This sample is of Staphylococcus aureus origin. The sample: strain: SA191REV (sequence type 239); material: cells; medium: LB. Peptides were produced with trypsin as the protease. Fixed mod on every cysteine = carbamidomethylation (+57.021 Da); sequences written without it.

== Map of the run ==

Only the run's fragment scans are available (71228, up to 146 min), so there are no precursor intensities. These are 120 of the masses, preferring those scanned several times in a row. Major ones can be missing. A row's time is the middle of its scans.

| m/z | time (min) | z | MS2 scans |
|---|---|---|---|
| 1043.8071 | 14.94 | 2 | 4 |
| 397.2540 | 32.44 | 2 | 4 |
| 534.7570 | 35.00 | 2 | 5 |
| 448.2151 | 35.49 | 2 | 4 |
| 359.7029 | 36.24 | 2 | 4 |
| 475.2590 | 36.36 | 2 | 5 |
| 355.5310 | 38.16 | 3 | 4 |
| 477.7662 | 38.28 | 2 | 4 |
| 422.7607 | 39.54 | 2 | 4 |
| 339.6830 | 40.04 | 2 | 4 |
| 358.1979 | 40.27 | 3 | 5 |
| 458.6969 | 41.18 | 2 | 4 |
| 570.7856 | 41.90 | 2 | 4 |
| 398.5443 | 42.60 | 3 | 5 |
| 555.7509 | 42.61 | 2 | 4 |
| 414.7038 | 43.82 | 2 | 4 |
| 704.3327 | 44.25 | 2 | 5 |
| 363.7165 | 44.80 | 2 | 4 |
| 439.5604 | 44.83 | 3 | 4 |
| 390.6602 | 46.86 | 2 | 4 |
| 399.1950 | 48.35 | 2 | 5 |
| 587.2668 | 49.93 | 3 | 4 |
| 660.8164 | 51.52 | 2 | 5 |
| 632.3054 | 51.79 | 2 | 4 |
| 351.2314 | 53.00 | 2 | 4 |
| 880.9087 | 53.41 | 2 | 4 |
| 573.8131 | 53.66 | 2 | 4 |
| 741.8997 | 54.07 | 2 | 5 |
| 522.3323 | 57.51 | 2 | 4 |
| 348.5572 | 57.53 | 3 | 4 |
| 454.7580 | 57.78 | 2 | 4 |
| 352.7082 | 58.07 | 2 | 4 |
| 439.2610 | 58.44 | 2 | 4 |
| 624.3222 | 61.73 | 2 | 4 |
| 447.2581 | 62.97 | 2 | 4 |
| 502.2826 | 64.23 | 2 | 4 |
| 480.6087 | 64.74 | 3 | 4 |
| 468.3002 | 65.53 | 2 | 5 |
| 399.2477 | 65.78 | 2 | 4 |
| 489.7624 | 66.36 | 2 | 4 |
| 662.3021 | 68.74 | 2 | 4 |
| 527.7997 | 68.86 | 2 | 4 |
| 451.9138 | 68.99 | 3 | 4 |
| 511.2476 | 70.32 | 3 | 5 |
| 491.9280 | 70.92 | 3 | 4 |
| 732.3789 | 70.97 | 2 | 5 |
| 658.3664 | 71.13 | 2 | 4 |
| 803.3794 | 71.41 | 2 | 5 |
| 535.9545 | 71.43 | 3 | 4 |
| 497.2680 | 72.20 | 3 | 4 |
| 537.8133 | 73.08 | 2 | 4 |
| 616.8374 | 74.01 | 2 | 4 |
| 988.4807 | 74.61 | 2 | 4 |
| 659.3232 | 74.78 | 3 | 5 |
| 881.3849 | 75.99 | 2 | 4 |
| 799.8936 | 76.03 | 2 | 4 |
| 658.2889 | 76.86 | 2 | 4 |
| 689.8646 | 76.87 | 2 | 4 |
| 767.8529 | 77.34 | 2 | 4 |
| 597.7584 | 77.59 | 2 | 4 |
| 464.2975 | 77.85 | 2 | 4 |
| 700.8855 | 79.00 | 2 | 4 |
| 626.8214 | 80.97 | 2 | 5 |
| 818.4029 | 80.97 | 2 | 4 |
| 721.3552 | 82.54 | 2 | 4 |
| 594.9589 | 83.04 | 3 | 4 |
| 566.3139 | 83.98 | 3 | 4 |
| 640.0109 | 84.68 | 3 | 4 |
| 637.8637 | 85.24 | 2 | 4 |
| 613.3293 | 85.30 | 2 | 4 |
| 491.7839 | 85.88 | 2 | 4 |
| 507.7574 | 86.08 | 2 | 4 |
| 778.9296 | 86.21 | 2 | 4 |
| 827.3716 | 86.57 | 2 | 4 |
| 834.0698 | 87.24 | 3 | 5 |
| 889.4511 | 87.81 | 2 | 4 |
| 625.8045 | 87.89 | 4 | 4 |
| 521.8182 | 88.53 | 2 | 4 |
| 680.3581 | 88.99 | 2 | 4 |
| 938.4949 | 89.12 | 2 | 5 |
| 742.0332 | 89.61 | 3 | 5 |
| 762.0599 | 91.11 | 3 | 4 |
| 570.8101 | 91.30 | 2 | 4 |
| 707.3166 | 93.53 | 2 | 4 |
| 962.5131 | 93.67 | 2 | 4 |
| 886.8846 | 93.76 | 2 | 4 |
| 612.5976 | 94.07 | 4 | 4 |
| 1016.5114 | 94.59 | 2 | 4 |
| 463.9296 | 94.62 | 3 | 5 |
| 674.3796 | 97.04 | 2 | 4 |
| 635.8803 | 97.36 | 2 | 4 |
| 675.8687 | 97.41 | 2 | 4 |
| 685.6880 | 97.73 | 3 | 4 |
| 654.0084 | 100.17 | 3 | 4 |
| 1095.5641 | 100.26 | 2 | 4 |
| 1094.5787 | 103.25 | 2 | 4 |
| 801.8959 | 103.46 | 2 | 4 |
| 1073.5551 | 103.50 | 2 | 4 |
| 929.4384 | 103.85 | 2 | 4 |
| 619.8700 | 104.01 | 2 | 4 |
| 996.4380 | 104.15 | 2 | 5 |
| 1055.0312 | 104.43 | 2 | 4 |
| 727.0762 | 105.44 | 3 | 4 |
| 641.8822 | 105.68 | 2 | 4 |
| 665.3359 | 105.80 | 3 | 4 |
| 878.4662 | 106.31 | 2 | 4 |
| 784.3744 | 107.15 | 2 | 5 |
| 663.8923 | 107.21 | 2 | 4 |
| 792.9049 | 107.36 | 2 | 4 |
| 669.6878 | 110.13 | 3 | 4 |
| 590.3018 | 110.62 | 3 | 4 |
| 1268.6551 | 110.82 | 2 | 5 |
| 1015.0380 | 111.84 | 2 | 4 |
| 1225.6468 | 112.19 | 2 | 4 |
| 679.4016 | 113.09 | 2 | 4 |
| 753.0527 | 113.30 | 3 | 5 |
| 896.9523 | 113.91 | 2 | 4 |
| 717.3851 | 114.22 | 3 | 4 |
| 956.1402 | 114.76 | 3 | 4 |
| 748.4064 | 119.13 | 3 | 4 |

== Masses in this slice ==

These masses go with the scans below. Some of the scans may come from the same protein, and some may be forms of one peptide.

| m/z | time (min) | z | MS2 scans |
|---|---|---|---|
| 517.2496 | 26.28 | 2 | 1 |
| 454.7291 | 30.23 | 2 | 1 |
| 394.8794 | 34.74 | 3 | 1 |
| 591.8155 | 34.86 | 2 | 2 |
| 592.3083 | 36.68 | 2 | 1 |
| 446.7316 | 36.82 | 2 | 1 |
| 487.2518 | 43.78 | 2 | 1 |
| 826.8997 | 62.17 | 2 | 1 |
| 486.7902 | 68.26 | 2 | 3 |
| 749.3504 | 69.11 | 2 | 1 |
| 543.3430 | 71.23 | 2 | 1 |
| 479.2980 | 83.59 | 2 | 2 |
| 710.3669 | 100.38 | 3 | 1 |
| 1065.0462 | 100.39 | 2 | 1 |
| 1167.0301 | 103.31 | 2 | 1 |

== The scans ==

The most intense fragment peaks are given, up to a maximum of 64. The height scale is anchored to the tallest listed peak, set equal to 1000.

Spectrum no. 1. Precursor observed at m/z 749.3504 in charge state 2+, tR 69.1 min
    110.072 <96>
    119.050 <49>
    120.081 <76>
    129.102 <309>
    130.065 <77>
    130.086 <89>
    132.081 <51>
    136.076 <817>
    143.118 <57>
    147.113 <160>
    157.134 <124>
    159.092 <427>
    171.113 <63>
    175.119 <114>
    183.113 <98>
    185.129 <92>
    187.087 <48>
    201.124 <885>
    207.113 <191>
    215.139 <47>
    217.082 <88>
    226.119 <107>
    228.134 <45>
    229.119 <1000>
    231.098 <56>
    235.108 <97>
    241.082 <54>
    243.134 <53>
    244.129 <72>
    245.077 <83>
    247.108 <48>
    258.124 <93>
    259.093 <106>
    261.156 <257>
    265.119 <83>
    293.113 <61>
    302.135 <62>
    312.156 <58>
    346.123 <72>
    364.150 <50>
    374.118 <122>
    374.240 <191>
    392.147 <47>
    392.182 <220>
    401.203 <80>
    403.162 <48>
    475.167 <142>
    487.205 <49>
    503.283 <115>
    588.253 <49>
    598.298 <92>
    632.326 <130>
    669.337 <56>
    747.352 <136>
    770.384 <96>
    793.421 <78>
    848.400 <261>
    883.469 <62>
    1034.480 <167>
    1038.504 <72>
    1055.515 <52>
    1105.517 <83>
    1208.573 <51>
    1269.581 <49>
Top candidate: VEYAWTDEELNK selected as M+1 [almost certain]
From: DNA topoisomerase 4 subunit B (parE, P0C1S7)
Fragment assignments: b2 at 229.119; a2 at 201.124; Y immonium at 136.076; W immonium at 159.092; y1-H2O at 129.102; y7 at 848.400; y2 at 261.156; b3 at 392.182; internal YA-CO at 207.113; y3 at 374.240; y8 at 1034.480; y1 at 147.113; internal TDEE at 475.167; y6 at 747.352; y5 at 632.326; internal DEE at 374.118; y4 at 503.283; internal EE at 259.093; internal YA at 235.108; internal AW at 258.124; y1-NH3 at 130.086; internal TD at 217.082; internal DE at 245.077; internal EY-CO at 265.119; y9 at 1105.517; y2-NH3 at 244.129; internal TDE at 346.123; internal EY at 293.113; internal EE-CO at 231.098; internal EE-H2O at 241.082; internal EL at 243.134; internal EYA at 364.150; internal DEEL at 487.205; internal WTD at 403.162; internal EL-CO at 215.139; internal LN at 228.134

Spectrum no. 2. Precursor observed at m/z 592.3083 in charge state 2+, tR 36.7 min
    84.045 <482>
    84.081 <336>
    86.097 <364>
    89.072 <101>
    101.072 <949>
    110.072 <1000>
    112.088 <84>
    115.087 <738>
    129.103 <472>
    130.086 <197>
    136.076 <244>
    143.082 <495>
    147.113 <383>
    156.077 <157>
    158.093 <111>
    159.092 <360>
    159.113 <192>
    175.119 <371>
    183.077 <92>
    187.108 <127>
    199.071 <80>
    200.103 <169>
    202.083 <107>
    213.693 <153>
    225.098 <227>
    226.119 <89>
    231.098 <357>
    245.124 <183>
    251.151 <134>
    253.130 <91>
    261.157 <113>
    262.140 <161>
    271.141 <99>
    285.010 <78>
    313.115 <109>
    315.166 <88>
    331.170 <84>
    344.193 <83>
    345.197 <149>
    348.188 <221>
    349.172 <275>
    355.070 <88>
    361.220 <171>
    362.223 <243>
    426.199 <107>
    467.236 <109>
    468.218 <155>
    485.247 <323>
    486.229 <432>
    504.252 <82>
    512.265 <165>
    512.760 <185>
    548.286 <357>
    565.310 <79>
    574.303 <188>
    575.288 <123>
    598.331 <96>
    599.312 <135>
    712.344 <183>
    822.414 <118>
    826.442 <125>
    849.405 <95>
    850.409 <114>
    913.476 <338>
Top candidate: AAQSNLIHSN[Deamidated]K [more likely than not]; else AAQSN[Deamidated]LIHSNK [less likely]
The peaks do not settle the modification site.
From: Small ribosomal subunit protein bS20 (rpsT, Q99TR3)
Fragment assignments, assuming the first: H immonium at 110.072; Q immonium at 101.072; a2 at 115.087; b2 at 143.082; Q-NH3 immonium at 84.045; y1-H2O at 129.103; y4 at 486.229; y1 at 147.113; L/I immonium at 86.097; y8 at 913.476; K-NH3 immonium at 84.081; y3 at 349.172; y6-NH3 2+ at 348.188; y1-NH3 at 130.086; y9-NH3 2+ at 512.760; y9-H2O 2+ at 512.265; y2 at 262.140; y4-H2O at 468.218; y5 at 599.312; y7 at 826.442; b3 at 271.141; b3-H2O at 253.130; internal SNL at 315.166

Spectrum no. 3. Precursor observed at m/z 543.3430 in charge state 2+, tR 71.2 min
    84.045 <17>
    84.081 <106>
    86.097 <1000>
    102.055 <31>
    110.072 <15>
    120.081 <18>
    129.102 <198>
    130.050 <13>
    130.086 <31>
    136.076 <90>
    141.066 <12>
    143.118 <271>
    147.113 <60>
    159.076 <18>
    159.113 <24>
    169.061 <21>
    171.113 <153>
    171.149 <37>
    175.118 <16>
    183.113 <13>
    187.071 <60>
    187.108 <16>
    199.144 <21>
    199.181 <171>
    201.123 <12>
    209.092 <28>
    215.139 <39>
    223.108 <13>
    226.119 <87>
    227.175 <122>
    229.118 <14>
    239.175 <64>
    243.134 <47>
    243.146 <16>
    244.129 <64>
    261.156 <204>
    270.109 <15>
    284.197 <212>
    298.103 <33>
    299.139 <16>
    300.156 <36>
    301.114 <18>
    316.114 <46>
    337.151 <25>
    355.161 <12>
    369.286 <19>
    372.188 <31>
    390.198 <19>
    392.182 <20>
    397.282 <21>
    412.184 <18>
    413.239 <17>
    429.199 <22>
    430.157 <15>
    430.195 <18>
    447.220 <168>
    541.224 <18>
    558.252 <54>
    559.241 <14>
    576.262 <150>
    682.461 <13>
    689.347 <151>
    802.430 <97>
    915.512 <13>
Top candidate: no peptide assigned

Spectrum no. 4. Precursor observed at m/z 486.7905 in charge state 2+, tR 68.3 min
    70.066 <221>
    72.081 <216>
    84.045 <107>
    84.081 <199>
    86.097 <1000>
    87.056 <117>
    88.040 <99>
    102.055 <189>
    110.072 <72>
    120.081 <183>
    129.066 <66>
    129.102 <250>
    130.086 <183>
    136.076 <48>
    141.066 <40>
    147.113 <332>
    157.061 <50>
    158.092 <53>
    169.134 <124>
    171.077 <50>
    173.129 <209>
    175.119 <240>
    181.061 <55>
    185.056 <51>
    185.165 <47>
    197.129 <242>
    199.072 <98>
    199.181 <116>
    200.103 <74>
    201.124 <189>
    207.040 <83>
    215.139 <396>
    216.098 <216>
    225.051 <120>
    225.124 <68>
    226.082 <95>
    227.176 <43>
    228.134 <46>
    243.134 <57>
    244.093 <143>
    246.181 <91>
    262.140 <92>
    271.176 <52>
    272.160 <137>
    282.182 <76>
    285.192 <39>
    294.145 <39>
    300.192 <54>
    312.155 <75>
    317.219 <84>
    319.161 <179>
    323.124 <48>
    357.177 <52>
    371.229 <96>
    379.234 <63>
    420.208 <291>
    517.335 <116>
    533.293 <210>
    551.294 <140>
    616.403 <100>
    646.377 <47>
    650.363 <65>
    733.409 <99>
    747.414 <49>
Top candidate: NELVSLAVK [almost certain]
From: Small ribosomal subunit protein bS20 (rpsT, Q99TR3)
Fragment assignments: L/I immonium at 86.097; y1 at 147.113; y1-H2O at 129.102; V immonium at 72.081; a2 at 216.098; K-NH3 immonium at 84.081; E immonium at 102.055; y1-NH3 at 130.086; b2 at 244.093; internal SLA at 272.160; a1 at 87.056; y5 at 517.335; E-H2O immonium at 84.045; y6 at 616.403; internal VSLA at 371.229; b2-H2O at 226.082; y2 at 246.181; y3 at 317.219; y3-NH3 at 300.192; b3 at 357.177

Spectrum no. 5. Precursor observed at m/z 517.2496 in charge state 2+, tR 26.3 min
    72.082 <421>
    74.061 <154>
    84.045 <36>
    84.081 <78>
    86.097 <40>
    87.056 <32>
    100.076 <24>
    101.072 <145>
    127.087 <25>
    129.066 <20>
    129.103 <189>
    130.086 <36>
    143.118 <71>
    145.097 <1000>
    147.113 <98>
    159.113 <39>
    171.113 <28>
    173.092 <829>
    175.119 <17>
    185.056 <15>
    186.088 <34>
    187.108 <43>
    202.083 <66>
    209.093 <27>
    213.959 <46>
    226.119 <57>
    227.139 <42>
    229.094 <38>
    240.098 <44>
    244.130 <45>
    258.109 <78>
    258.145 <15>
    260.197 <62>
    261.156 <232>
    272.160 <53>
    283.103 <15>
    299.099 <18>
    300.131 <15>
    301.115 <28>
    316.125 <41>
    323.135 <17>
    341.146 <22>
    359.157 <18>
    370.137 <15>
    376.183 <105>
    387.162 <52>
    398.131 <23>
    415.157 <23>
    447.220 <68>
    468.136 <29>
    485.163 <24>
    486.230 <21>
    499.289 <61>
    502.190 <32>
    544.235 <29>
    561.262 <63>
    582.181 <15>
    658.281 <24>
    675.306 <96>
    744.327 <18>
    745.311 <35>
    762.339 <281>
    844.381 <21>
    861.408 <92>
Top candidate: TAVSNNADNK [almost certain]
From: Small ribosomal subunit protein bS20 (rpsT, Q99TR3)
Fragment assignments: a2 at 145.097; b2 at 173.092; V immonium at 72.082; y7 at 762.339; y2 at 261.156; y1-H2O at 129.103; a1 at 74.061; y3 at 376.183; y1 at 147.113; y6 at 675.306; y8 at 861.408; K-NH3 immonium at 84.081; internal AV-CO at 143.118; y4 at 447.220; internal SN at 202.083; y5 at 561.262; b3 at 272.160; internal SNNA at 387.162; y2-NH3 at 244.130; internal VS at 187.108; internal SNN at 316.125; internal VS-CO at 159.113; internal NN at 229.094; y1-NH3 at 130.086; y7-NH3 at 745.311; internal NA at 186.088; N immonium at 87.056; y5-NH3 at 544.235; internal AV at 171.113; internal NAD at 301.115; y6-NH3 at 658.281; internal NNAD at 415.157; y8-NH3 at 844.381; y3-NH3 at 359.157; y7-H2O at 744.327; internal NNA at 300.131; internal AVS at 258.145

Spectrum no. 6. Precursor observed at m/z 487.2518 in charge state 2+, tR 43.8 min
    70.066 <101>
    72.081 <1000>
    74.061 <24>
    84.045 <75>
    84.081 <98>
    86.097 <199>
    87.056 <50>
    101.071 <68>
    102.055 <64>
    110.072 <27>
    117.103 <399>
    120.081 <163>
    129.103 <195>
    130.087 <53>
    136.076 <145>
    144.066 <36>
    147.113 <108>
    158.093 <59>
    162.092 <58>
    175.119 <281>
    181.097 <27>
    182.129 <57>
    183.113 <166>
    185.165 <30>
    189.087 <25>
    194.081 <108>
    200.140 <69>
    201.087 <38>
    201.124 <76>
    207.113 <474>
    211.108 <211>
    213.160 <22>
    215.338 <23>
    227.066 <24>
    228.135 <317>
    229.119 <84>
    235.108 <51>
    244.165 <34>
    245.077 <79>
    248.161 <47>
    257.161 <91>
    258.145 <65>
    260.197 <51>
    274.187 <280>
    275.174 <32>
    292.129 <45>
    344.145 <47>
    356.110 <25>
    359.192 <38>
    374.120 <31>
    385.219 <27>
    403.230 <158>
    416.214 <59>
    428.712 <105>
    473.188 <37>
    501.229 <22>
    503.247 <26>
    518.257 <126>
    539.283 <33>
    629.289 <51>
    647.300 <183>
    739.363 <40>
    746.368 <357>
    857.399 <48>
Top candidate: VQVEDEVR [almost certain]
From: DNA topoisomerase 4 subunit B (parE, P0C1S7)
Fragment assignments: V immonium at 72.081; y6 at 746.368; b2 at 228.135; y1 at 175.119; y2 at 274.187; b2-NH3 at 211.108; y5 at 647.300; y3 at 403.230; y4 at 518.257; y7-H2O 2+ at 428.712; y2-NH3 at 257.161; internal VE at 229.119; internal ED at 245.077; internal VE-CO at 201.124; E-H2O immonium at 84.045; a2 at 200.140; Q immonium at 101.071; E immonium at 102.055; y1-NH3 at 158.093; y5-H2O at 629.289; y7-NH3 at 857.399; internal VED at 344.145; internal VEDE at 473.188; internal EDE at 374.120; y3-H2O at 385.219; internal EDE-H2O at 356.110; internal ED-H2O at 227.066; y4-NH3 at 501.229

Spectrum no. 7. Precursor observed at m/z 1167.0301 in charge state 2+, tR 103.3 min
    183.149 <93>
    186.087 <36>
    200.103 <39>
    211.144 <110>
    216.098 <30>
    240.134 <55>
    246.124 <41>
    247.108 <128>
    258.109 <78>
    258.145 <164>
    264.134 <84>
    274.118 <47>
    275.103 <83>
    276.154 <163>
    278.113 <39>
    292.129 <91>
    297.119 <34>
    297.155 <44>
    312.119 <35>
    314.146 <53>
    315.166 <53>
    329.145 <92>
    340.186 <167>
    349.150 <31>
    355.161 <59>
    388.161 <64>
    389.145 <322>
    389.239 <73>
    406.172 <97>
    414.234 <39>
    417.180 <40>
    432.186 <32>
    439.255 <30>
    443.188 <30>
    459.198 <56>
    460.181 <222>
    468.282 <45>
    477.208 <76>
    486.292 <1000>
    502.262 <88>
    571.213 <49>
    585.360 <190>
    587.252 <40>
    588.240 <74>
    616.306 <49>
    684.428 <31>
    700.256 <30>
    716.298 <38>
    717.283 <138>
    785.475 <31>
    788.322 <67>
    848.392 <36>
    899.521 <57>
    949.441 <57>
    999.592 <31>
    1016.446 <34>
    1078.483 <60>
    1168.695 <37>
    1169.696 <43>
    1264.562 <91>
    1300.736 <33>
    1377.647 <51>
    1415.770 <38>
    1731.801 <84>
Top candidate: GLGEMNPEQLWETTMNPETR [highly likely]
From: DNA topoisomerase 4 subunit B (parE, P0C1S7)
Fragment assignments: y10 at 1264.562; y4 at 502.262; y14 at 1731.801; y9 at 1078.483; y8 at 949.441; y11 at 1377.647; y5 at 616.306; y7 at 848.392

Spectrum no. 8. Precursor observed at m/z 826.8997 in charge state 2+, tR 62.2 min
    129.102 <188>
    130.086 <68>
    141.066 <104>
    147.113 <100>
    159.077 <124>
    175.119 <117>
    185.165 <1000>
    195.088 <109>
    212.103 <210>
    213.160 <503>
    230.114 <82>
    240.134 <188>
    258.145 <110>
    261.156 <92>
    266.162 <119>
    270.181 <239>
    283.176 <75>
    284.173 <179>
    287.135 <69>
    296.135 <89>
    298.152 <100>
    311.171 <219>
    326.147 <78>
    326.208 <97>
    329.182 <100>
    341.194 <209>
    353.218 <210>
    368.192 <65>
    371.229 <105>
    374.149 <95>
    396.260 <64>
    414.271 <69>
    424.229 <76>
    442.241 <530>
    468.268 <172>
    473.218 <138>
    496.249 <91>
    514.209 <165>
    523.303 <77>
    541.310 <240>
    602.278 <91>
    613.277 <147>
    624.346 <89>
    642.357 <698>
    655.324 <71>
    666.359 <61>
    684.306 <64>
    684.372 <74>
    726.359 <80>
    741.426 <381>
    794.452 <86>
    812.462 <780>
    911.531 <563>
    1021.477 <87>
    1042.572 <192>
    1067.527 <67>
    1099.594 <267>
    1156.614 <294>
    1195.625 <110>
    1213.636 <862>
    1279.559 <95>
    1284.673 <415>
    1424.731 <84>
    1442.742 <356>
Top candidate: RVEYAWTDEELNK [highly likely]
From: DNA topoisomerase 4 subunit B (parE, P0C1S7)
Fragment assignments: y1-H2O at 129.102; y1 at 147.113; b10 at 1279.559; y2 at 261.156; b8 at 1021.477; y1-NH3 at 130.086; b3-NH3 at 368.192

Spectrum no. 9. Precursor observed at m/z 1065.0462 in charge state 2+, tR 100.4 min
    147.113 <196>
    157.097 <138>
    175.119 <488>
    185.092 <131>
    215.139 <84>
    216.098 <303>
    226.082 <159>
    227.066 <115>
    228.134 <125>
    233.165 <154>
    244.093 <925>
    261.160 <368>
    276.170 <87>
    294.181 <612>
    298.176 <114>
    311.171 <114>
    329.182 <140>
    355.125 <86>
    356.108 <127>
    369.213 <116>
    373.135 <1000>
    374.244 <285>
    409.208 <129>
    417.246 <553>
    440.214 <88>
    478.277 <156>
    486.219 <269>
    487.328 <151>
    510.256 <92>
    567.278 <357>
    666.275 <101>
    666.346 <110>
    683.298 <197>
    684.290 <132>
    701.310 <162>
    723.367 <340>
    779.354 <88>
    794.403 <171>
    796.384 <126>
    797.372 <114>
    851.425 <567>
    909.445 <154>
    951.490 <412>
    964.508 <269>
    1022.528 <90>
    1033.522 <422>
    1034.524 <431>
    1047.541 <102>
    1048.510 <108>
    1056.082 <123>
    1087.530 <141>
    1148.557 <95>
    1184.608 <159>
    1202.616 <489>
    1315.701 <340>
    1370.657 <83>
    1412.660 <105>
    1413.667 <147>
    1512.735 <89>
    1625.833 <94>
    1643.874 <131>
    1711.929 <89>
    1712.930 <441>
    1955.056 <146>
Top candidate: NEEINTIIHTIGAGVGTDFK [almost certain]
From: DNA topoisomerase 4 subunit B (parE, P0C1S7)
Fragment assignments: b3 at 373.135; b2 at 244.093; y2 at 294.181; y9 at 851.425; y12 at 1202.616; y5 at 567.278; y13 at 1315.701; y7 at 723.367; a2 at 216.098; y10 at 964.508; b4 at 486.219; b6-H2O at 683.298; y1 at 147.113; y8 at 794.403; b6 at 701.310; y12-H2O at 1184.608; b2-H2O at 226.082; internal INT at 329.182; internal GV at 157.097; b6-NH3 at 684.290; y16 at 1643.874; y3 at 409.208; b3-NH3 at 356.108; b7-H2O at 796.384; internal IN at 228.134; b2-NH3 at 227.066; internal INT-H2O at 311.171; b7-NH3 at 797.372; y6 at 666.346; y11-H2O at 1047.541; b10-NH3 at 1148.557; y4 at 510.256; y2-H2O at 276.170; b3-H2O at 355.125; internal TI at 215.139

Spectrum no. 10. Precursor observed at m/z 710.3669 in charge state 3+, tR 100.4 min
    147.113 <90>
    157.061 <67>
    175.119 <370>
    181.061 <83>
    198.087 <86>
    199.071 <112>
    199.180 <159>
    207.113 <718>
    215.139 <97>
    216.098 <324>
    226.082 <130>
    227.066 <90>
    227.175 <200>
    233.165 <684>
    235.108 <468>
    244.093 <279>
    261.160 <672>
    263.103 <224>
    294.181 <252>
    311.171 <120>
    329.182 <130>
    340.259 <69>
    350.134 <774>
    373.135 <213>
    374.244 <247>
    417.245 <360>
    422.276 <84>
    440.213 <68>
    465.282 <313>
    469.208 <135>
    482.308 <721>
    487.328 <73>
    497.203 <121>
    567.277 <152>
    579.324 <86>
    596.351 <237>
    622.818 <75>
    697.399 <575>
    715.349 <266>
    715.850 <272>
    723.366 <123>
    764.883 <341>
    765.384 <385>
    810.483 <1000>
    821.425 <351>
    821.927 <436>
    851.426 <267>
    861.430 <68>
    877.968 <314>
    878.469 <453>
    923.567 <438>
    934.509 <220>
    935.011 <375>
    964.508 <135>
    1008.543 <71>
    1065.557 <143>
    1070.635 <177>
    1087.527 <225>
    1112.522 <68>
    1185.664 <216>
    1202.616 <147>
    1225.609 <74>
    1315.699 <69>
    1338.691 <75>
Same neutral mass as scan 9, in a different charge state and at about the same time. Shared peaks include scan 9's y1, y2, y5, y7, y9, y10, y12 and y13.
Top candidate: NEEINTIIHTIGAGVGTDFK [almost certain]
From: DNA topoisomerase 4 subunit B (parE, P0C1S7)
Fragment assignments: a2 at 216.098; b2 at 244.093; y9 at 851.426; y2 at 294.181; b3 at 373.135; y5 at 567.277; y12 at 1202.616; y11 at 1065.557; y10 at 964.508; b2-H2O at 226.082; y7 at 723.366; b2-NH3 at 227.066; y1 at 147.113; y13 at 1315.699
Likely also present: LFILLVGERPEEVTDLER, charge 3, m/z 710.06; its peaks: y1 at 175.119; b2 at 261.160; b3 at 374.244; y3 at 417.245; b4 at 487.328; y7 at 861.430; y9 at 1087.527

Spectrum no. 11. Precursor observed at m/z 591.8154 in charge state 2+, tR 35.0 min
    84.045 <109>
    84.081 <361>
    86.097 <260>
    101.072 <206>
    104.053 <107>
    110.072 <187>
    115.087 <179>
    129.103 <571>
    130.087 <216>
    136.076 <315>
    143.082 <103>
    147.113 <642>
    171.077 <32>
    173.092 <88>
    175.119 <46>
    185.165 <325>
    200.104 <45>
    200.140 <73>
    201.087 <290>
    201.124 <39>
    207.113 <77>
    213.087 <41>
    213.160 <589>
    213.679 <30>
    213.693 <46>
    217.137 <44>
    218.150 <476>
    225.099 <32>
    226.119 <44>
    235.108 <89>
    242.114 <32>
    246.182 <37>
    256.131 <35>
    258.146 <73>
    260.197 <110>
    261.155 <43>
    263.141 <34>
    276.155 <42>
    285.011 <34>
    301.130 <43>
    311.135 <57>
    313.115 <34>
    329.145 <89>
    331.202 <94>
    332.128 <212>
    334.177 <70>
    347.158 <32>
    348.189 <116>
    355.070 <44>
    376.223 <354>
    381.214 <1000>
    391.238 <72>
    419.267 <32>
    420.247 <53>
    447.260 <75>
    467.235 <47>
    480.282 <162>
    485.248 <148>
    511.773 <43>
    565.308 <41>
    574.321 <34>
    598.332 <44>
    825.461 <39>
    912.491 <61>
Top candidate: AAQSNLIHSNK [almost certain]
From: Small ribosomal subunit protein bS20 (rpsT, Q99TR3)
Fragment assignments: y1 at 147.113; y1-H2O at 129.103; K-NH3 immonium at 84.081; L/I immonium at 86.097; y1-NH3 at 130.087; Q immonium at 101.072; H immonium at 110.072; a2 at 115.087; y4 at 485.248; y3 at 348.189; Q-NH3 immonium at 84.045; b2 at 143.082; y8 at 912.491; y4-H2O at 467.235; y5 at 598.332; y2 at 261.155; y9-H2O 2+ at 511.773; y7 at 825.461

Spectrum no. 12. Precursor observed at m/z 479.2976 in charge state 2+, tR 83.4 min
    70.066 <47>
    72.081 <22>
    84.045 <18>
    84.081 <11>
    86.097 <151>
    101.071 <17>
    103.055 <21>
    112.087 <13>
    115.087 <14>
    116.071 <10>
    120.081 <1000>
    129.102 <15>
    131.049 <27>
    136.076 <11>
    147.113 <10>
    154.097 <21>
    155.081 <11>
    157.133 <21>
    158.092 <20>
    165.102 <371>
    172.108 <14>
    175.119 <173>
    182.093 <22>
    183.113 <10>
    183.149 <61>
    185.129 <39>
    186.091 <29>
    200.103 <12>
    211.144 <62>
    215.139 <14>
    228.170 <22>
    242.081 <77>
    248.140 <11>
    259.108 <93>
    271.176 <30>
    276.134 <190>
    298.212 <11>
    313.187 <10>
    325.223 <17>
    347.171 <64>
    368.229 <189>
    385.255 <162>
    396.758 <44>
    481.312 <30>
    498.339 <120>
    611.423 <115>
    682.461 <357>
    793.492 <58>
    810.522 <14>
Top candidate: FQAILPLR [almost certain]
From: DNA topoisomerase 4 subunit B (parE, P0C1S7)
Fragment assignments: F immonium at 120.081; y6 at 682.461; b2 at 276.134; y3-NH3 at 368.229; y1 at 175.119; y3 at 385.255; L/I immonium at 86.097; y4 at 498.339; y5 at 611.423; b2-NH3 at 259.108; b3 at 347.171; internal LP at 211.144; internal LP-CO at 183.149; y7-NH3 at 793.492; P immonium at 70.066; internal AI at 185.129; y4-NH3 at 481.312; y2-NH3 at 271.176; internal AI-CO at 157.133; y1-NH3 at 158.092; Q-NH3 immonium at 84.045; Q immonium at 101.071; internal QA-CO at 172.108; y7 at 810.522; R-NH3 immonium at 112.087; internal QA at 200.103; a2 at 248.140; internal AIL at 298.212; internal QAI at 313.187

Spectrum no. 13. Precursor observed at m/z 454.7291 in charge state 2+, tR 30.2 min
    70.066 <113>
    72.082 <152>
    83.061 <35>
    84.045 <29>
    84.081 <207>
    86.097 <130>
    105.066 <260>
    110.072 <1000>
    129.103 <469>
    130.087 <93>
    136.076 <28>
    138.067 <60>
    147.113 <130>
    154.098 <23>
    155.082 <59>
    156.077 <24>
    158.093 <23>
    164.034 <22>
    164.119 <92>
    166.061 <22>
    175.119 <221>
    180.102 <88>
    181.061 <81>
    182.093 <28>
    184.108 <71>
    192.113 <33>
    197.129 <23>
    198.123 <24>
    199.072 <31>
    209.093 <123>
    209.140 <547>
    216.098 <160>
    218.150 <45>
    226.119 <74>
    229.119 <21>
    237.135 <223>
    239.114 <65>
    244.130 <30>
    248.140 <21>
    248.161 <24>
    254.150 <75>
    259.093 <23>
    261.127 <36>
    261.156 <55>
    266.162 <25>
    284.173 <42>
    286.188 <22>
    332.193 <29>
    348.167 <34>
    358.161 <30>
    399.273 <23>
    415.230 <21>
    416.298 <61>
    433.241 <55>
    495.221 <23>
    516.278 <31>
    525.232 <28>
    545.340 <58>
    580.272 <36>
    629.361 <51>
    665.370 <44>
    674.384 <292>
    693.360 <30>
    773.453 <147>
Top candidate: SQLM[Oxidation]TANK [highly likely]
From: Small ribosomal subunit protein bS20 (rpsT, Q99TR3)
Fragment assignments: y1-H2O at 129.103; K-NH3 immonium at 84.081; b2 at 216.098; L/I immonium at 86.097; y1 at 147.113; y1-NH3 at 130.087; y2 at 261.156; y4 at 433.241; y6-CH4SO at 629.361; y5 at 580.272; y5-CH4SO at 516.278; b2-NH3 at 199.072; y6 at 693.360; y2-NH3 at 244.130; Q-NH3 immonium at 84.045; y3 at 332.193; y4-H2O at 415.230

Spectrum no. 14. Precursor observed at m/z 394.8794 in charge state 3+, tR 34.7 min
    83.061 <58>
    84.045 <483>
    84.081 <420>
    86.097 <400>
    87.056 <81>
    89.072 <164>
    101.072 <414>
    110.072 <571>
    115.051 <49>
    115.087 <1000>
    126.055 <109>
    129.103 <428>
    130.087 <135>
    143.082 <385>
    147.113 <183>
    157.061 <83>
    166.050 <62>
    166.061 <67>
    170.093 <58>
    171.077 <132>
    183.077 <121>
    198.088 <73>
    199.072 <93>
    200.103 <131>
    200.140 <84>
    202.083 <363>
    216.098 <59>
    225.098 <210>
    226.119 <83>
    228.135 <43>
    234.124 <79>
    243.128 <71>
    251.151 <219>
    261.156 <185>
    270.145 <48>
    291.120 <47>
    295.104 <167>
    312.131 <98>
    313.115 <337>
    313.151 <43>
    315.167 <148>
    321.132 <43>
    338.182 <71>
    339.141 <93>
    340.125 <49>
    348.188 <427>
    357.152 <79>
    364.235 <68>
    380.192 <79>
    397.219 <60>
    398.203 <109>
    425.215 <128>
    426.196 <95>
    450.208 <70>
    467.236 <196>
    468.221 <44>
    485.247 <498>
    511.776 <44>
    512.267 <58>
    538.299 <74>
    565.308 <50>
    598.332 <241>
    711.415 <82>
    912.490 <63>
Same neutral mass as scan 11, at another charge and at about the same time. The peaks in common include scan 11's b2, y1, y2, y3, y4, y5 and y8.
Top candidate: AAQSNLIHSNK [almost certain]
From: Small ribosomal subunit protein bS20 (rpsT, Q99TR3)
Fragment assignments: a2 at 115.087; H immonium at 110.072; y4 at 485.247; Q-NH3 immonium at 84.045; y1-H2O at 129.103; y3 at 348.188; K-NH3 immonium at 84.081; Q immonium at 101.072; L/I immonium at 86.097; b2 at 143.082; internal SN at 202.083; y5 at 598.332; internal IH at 251.151; internal HS at 225.098; y4-H2O at 467.236; y2 at 261.156; y1 at 147.113; internal SNL at 315.167; y1-NH3 at 130.087; internal AQ at 200.103; internal HSN at 339.141; internal NL-CO at 200.140; y6 at 711.415; N immonium at 87.056; y4-H2O 2+ at 234.124; internal QS-H2O at 198.088; y4 2+ at 243.128; internal IHS at 338.182; internal LIH at 364.235; y8 at 912.490; internal QS at 216.098; y9-NH3 2+ at 512.267; y4-NH3 at 468.221; y9-H2O 2+ at 511.776; internal NL at 228.135; internal HSN-H2O at 321.132

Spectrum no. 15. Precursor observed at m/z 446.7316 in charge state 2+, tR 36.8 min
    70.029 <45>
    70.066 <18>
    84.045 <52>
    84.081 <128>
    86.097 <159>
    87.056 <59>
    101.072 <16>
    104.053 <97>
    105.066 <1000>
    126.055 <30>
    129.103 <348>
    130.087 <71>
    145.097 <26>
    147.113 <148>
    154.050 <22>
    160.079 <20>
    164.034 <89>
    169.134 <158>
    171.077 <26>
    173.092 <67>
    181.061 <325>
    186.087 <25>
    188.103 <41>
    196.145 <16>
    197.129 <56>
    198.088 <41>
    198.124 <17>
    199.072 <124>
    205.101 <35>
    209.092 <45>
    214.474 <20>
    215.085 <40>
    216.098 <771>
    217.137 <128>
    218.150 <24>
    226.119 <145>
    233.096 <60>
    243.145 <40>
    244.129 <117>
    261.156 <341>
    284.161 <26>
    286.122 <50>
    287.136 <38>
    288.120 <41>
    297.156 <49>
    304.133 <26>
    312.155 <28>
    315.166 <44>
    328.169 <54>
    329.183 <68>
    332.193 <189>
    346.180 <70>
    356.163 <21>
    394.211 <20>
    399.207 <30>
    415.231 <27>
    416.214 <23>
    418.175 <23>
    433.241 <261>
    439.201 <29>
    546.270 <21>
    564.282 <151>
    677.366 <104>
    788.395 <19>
Compared with scan 13, the neutral mass is about 16.00 Da lighter. Recurring here: scan 13's b2, y1, y2, y3 and y4. Moved by the same mass: that scan's y5 to 564.282, y6 to 677.366.
Top candidate: SQLMTANK [almost certain]
From: Small ribosomal subunit protein bS20 (rpsT, Q99TR3)
Fragment assignments: b2 at 216.098; y1-H2O at 129.103; y2 at 261.156; y4 at 433.241; y3 at 332.193; L/I immonium at 86.097; y5 at 564.282; y1 at 147.113; K-NH3 immonium at 84.081; b2-NH3 at 199.072; y2-NH3 at 244.129; y6 at 677.366; M immonium at 104.053; y1-NH3 at 130.087; internal LMT at 346.180; b3 at 329.183; internal TA at 173.092; internal MT at 233.096; N immonium at 87.056; internal LMT-H2O at 328.169; Q-NH3 immonium at 84.045; internal MTA-H2O at 286.122; y3-NH3 at 315.166; b2-H2O at 198.088; a2 at 188.103; internal MT-H2O at 215.085; y2-H2O at 243.145; internal TAN at 287.136; internal MT-CO at 205.101; b3-NH3 at 312.155; y4-H2O at 415.231; internal TA-CO at 145.097; internal MTA at 304.133; internal AN at 186.087; y4-NH3 at 416.214; internal MTAN at 418.175; y5-H2O at 546.270; y7-H2O 2+ at 394.211; y7-NH3 at 788.395; Q immonium at 101.072

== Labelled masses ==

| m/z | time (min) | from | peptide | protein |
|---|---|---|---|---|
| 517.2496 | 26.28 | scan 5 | TAVSNNADNK | rpsT |
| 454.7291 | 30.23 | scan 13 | SQLM[Oxidation]TANK | rpsT |
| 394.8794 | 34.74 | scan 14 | AAQSNLIHSNK | rpsT |
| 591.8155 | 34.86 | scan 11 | AAQSNLIHSNK | rpsT |
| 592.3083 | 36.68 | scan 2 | AAQSNLIHSN[Deamidated]K (site uncertain) | rpsT |
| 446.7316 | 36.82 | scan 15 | SQLMTANK | rpsT |
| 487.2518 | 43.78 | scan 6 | VQVEDEVR | parE |
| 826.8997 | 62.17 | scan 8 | RVEYAWTDEELNK | parE |
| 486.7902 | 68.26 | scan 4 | NELVSLAVK | rpsT |
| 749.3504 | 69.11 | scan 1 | VEYAWTDEELNK selected as M+1 | parE |
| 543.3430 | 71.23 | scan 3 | no label | - |
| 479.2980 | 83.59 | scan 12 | FQAILPLR | parE |
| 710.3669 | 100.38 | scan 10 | NEEINTIIHTIGAGVGTDFK | parE |
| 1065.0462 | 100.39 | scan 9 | NEEINTIIHTIGAGVGTDFK | parE |
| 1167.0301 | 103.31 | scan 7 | GLGEMNPEQLWETTMNPETR | parE |

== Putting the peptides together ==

- Scans 1, 6, 7, 8, 9, 10 and 12: 6 peptides of DNA topoisomerase 4 subunit B (parE, P0C1S7). These scans cover residues 446-453, 470-489, 551-563, 579-598 and 603-610 of its 663 residues.
- Scans 2, 4, 5, 11, 13, 14 and 15: 4 peptides of Small ribosomal subunit protein bS20 (rpsT, Q99TR3). These scans cover residues 37-55, 60-70 and 76-83 of its 83 residues.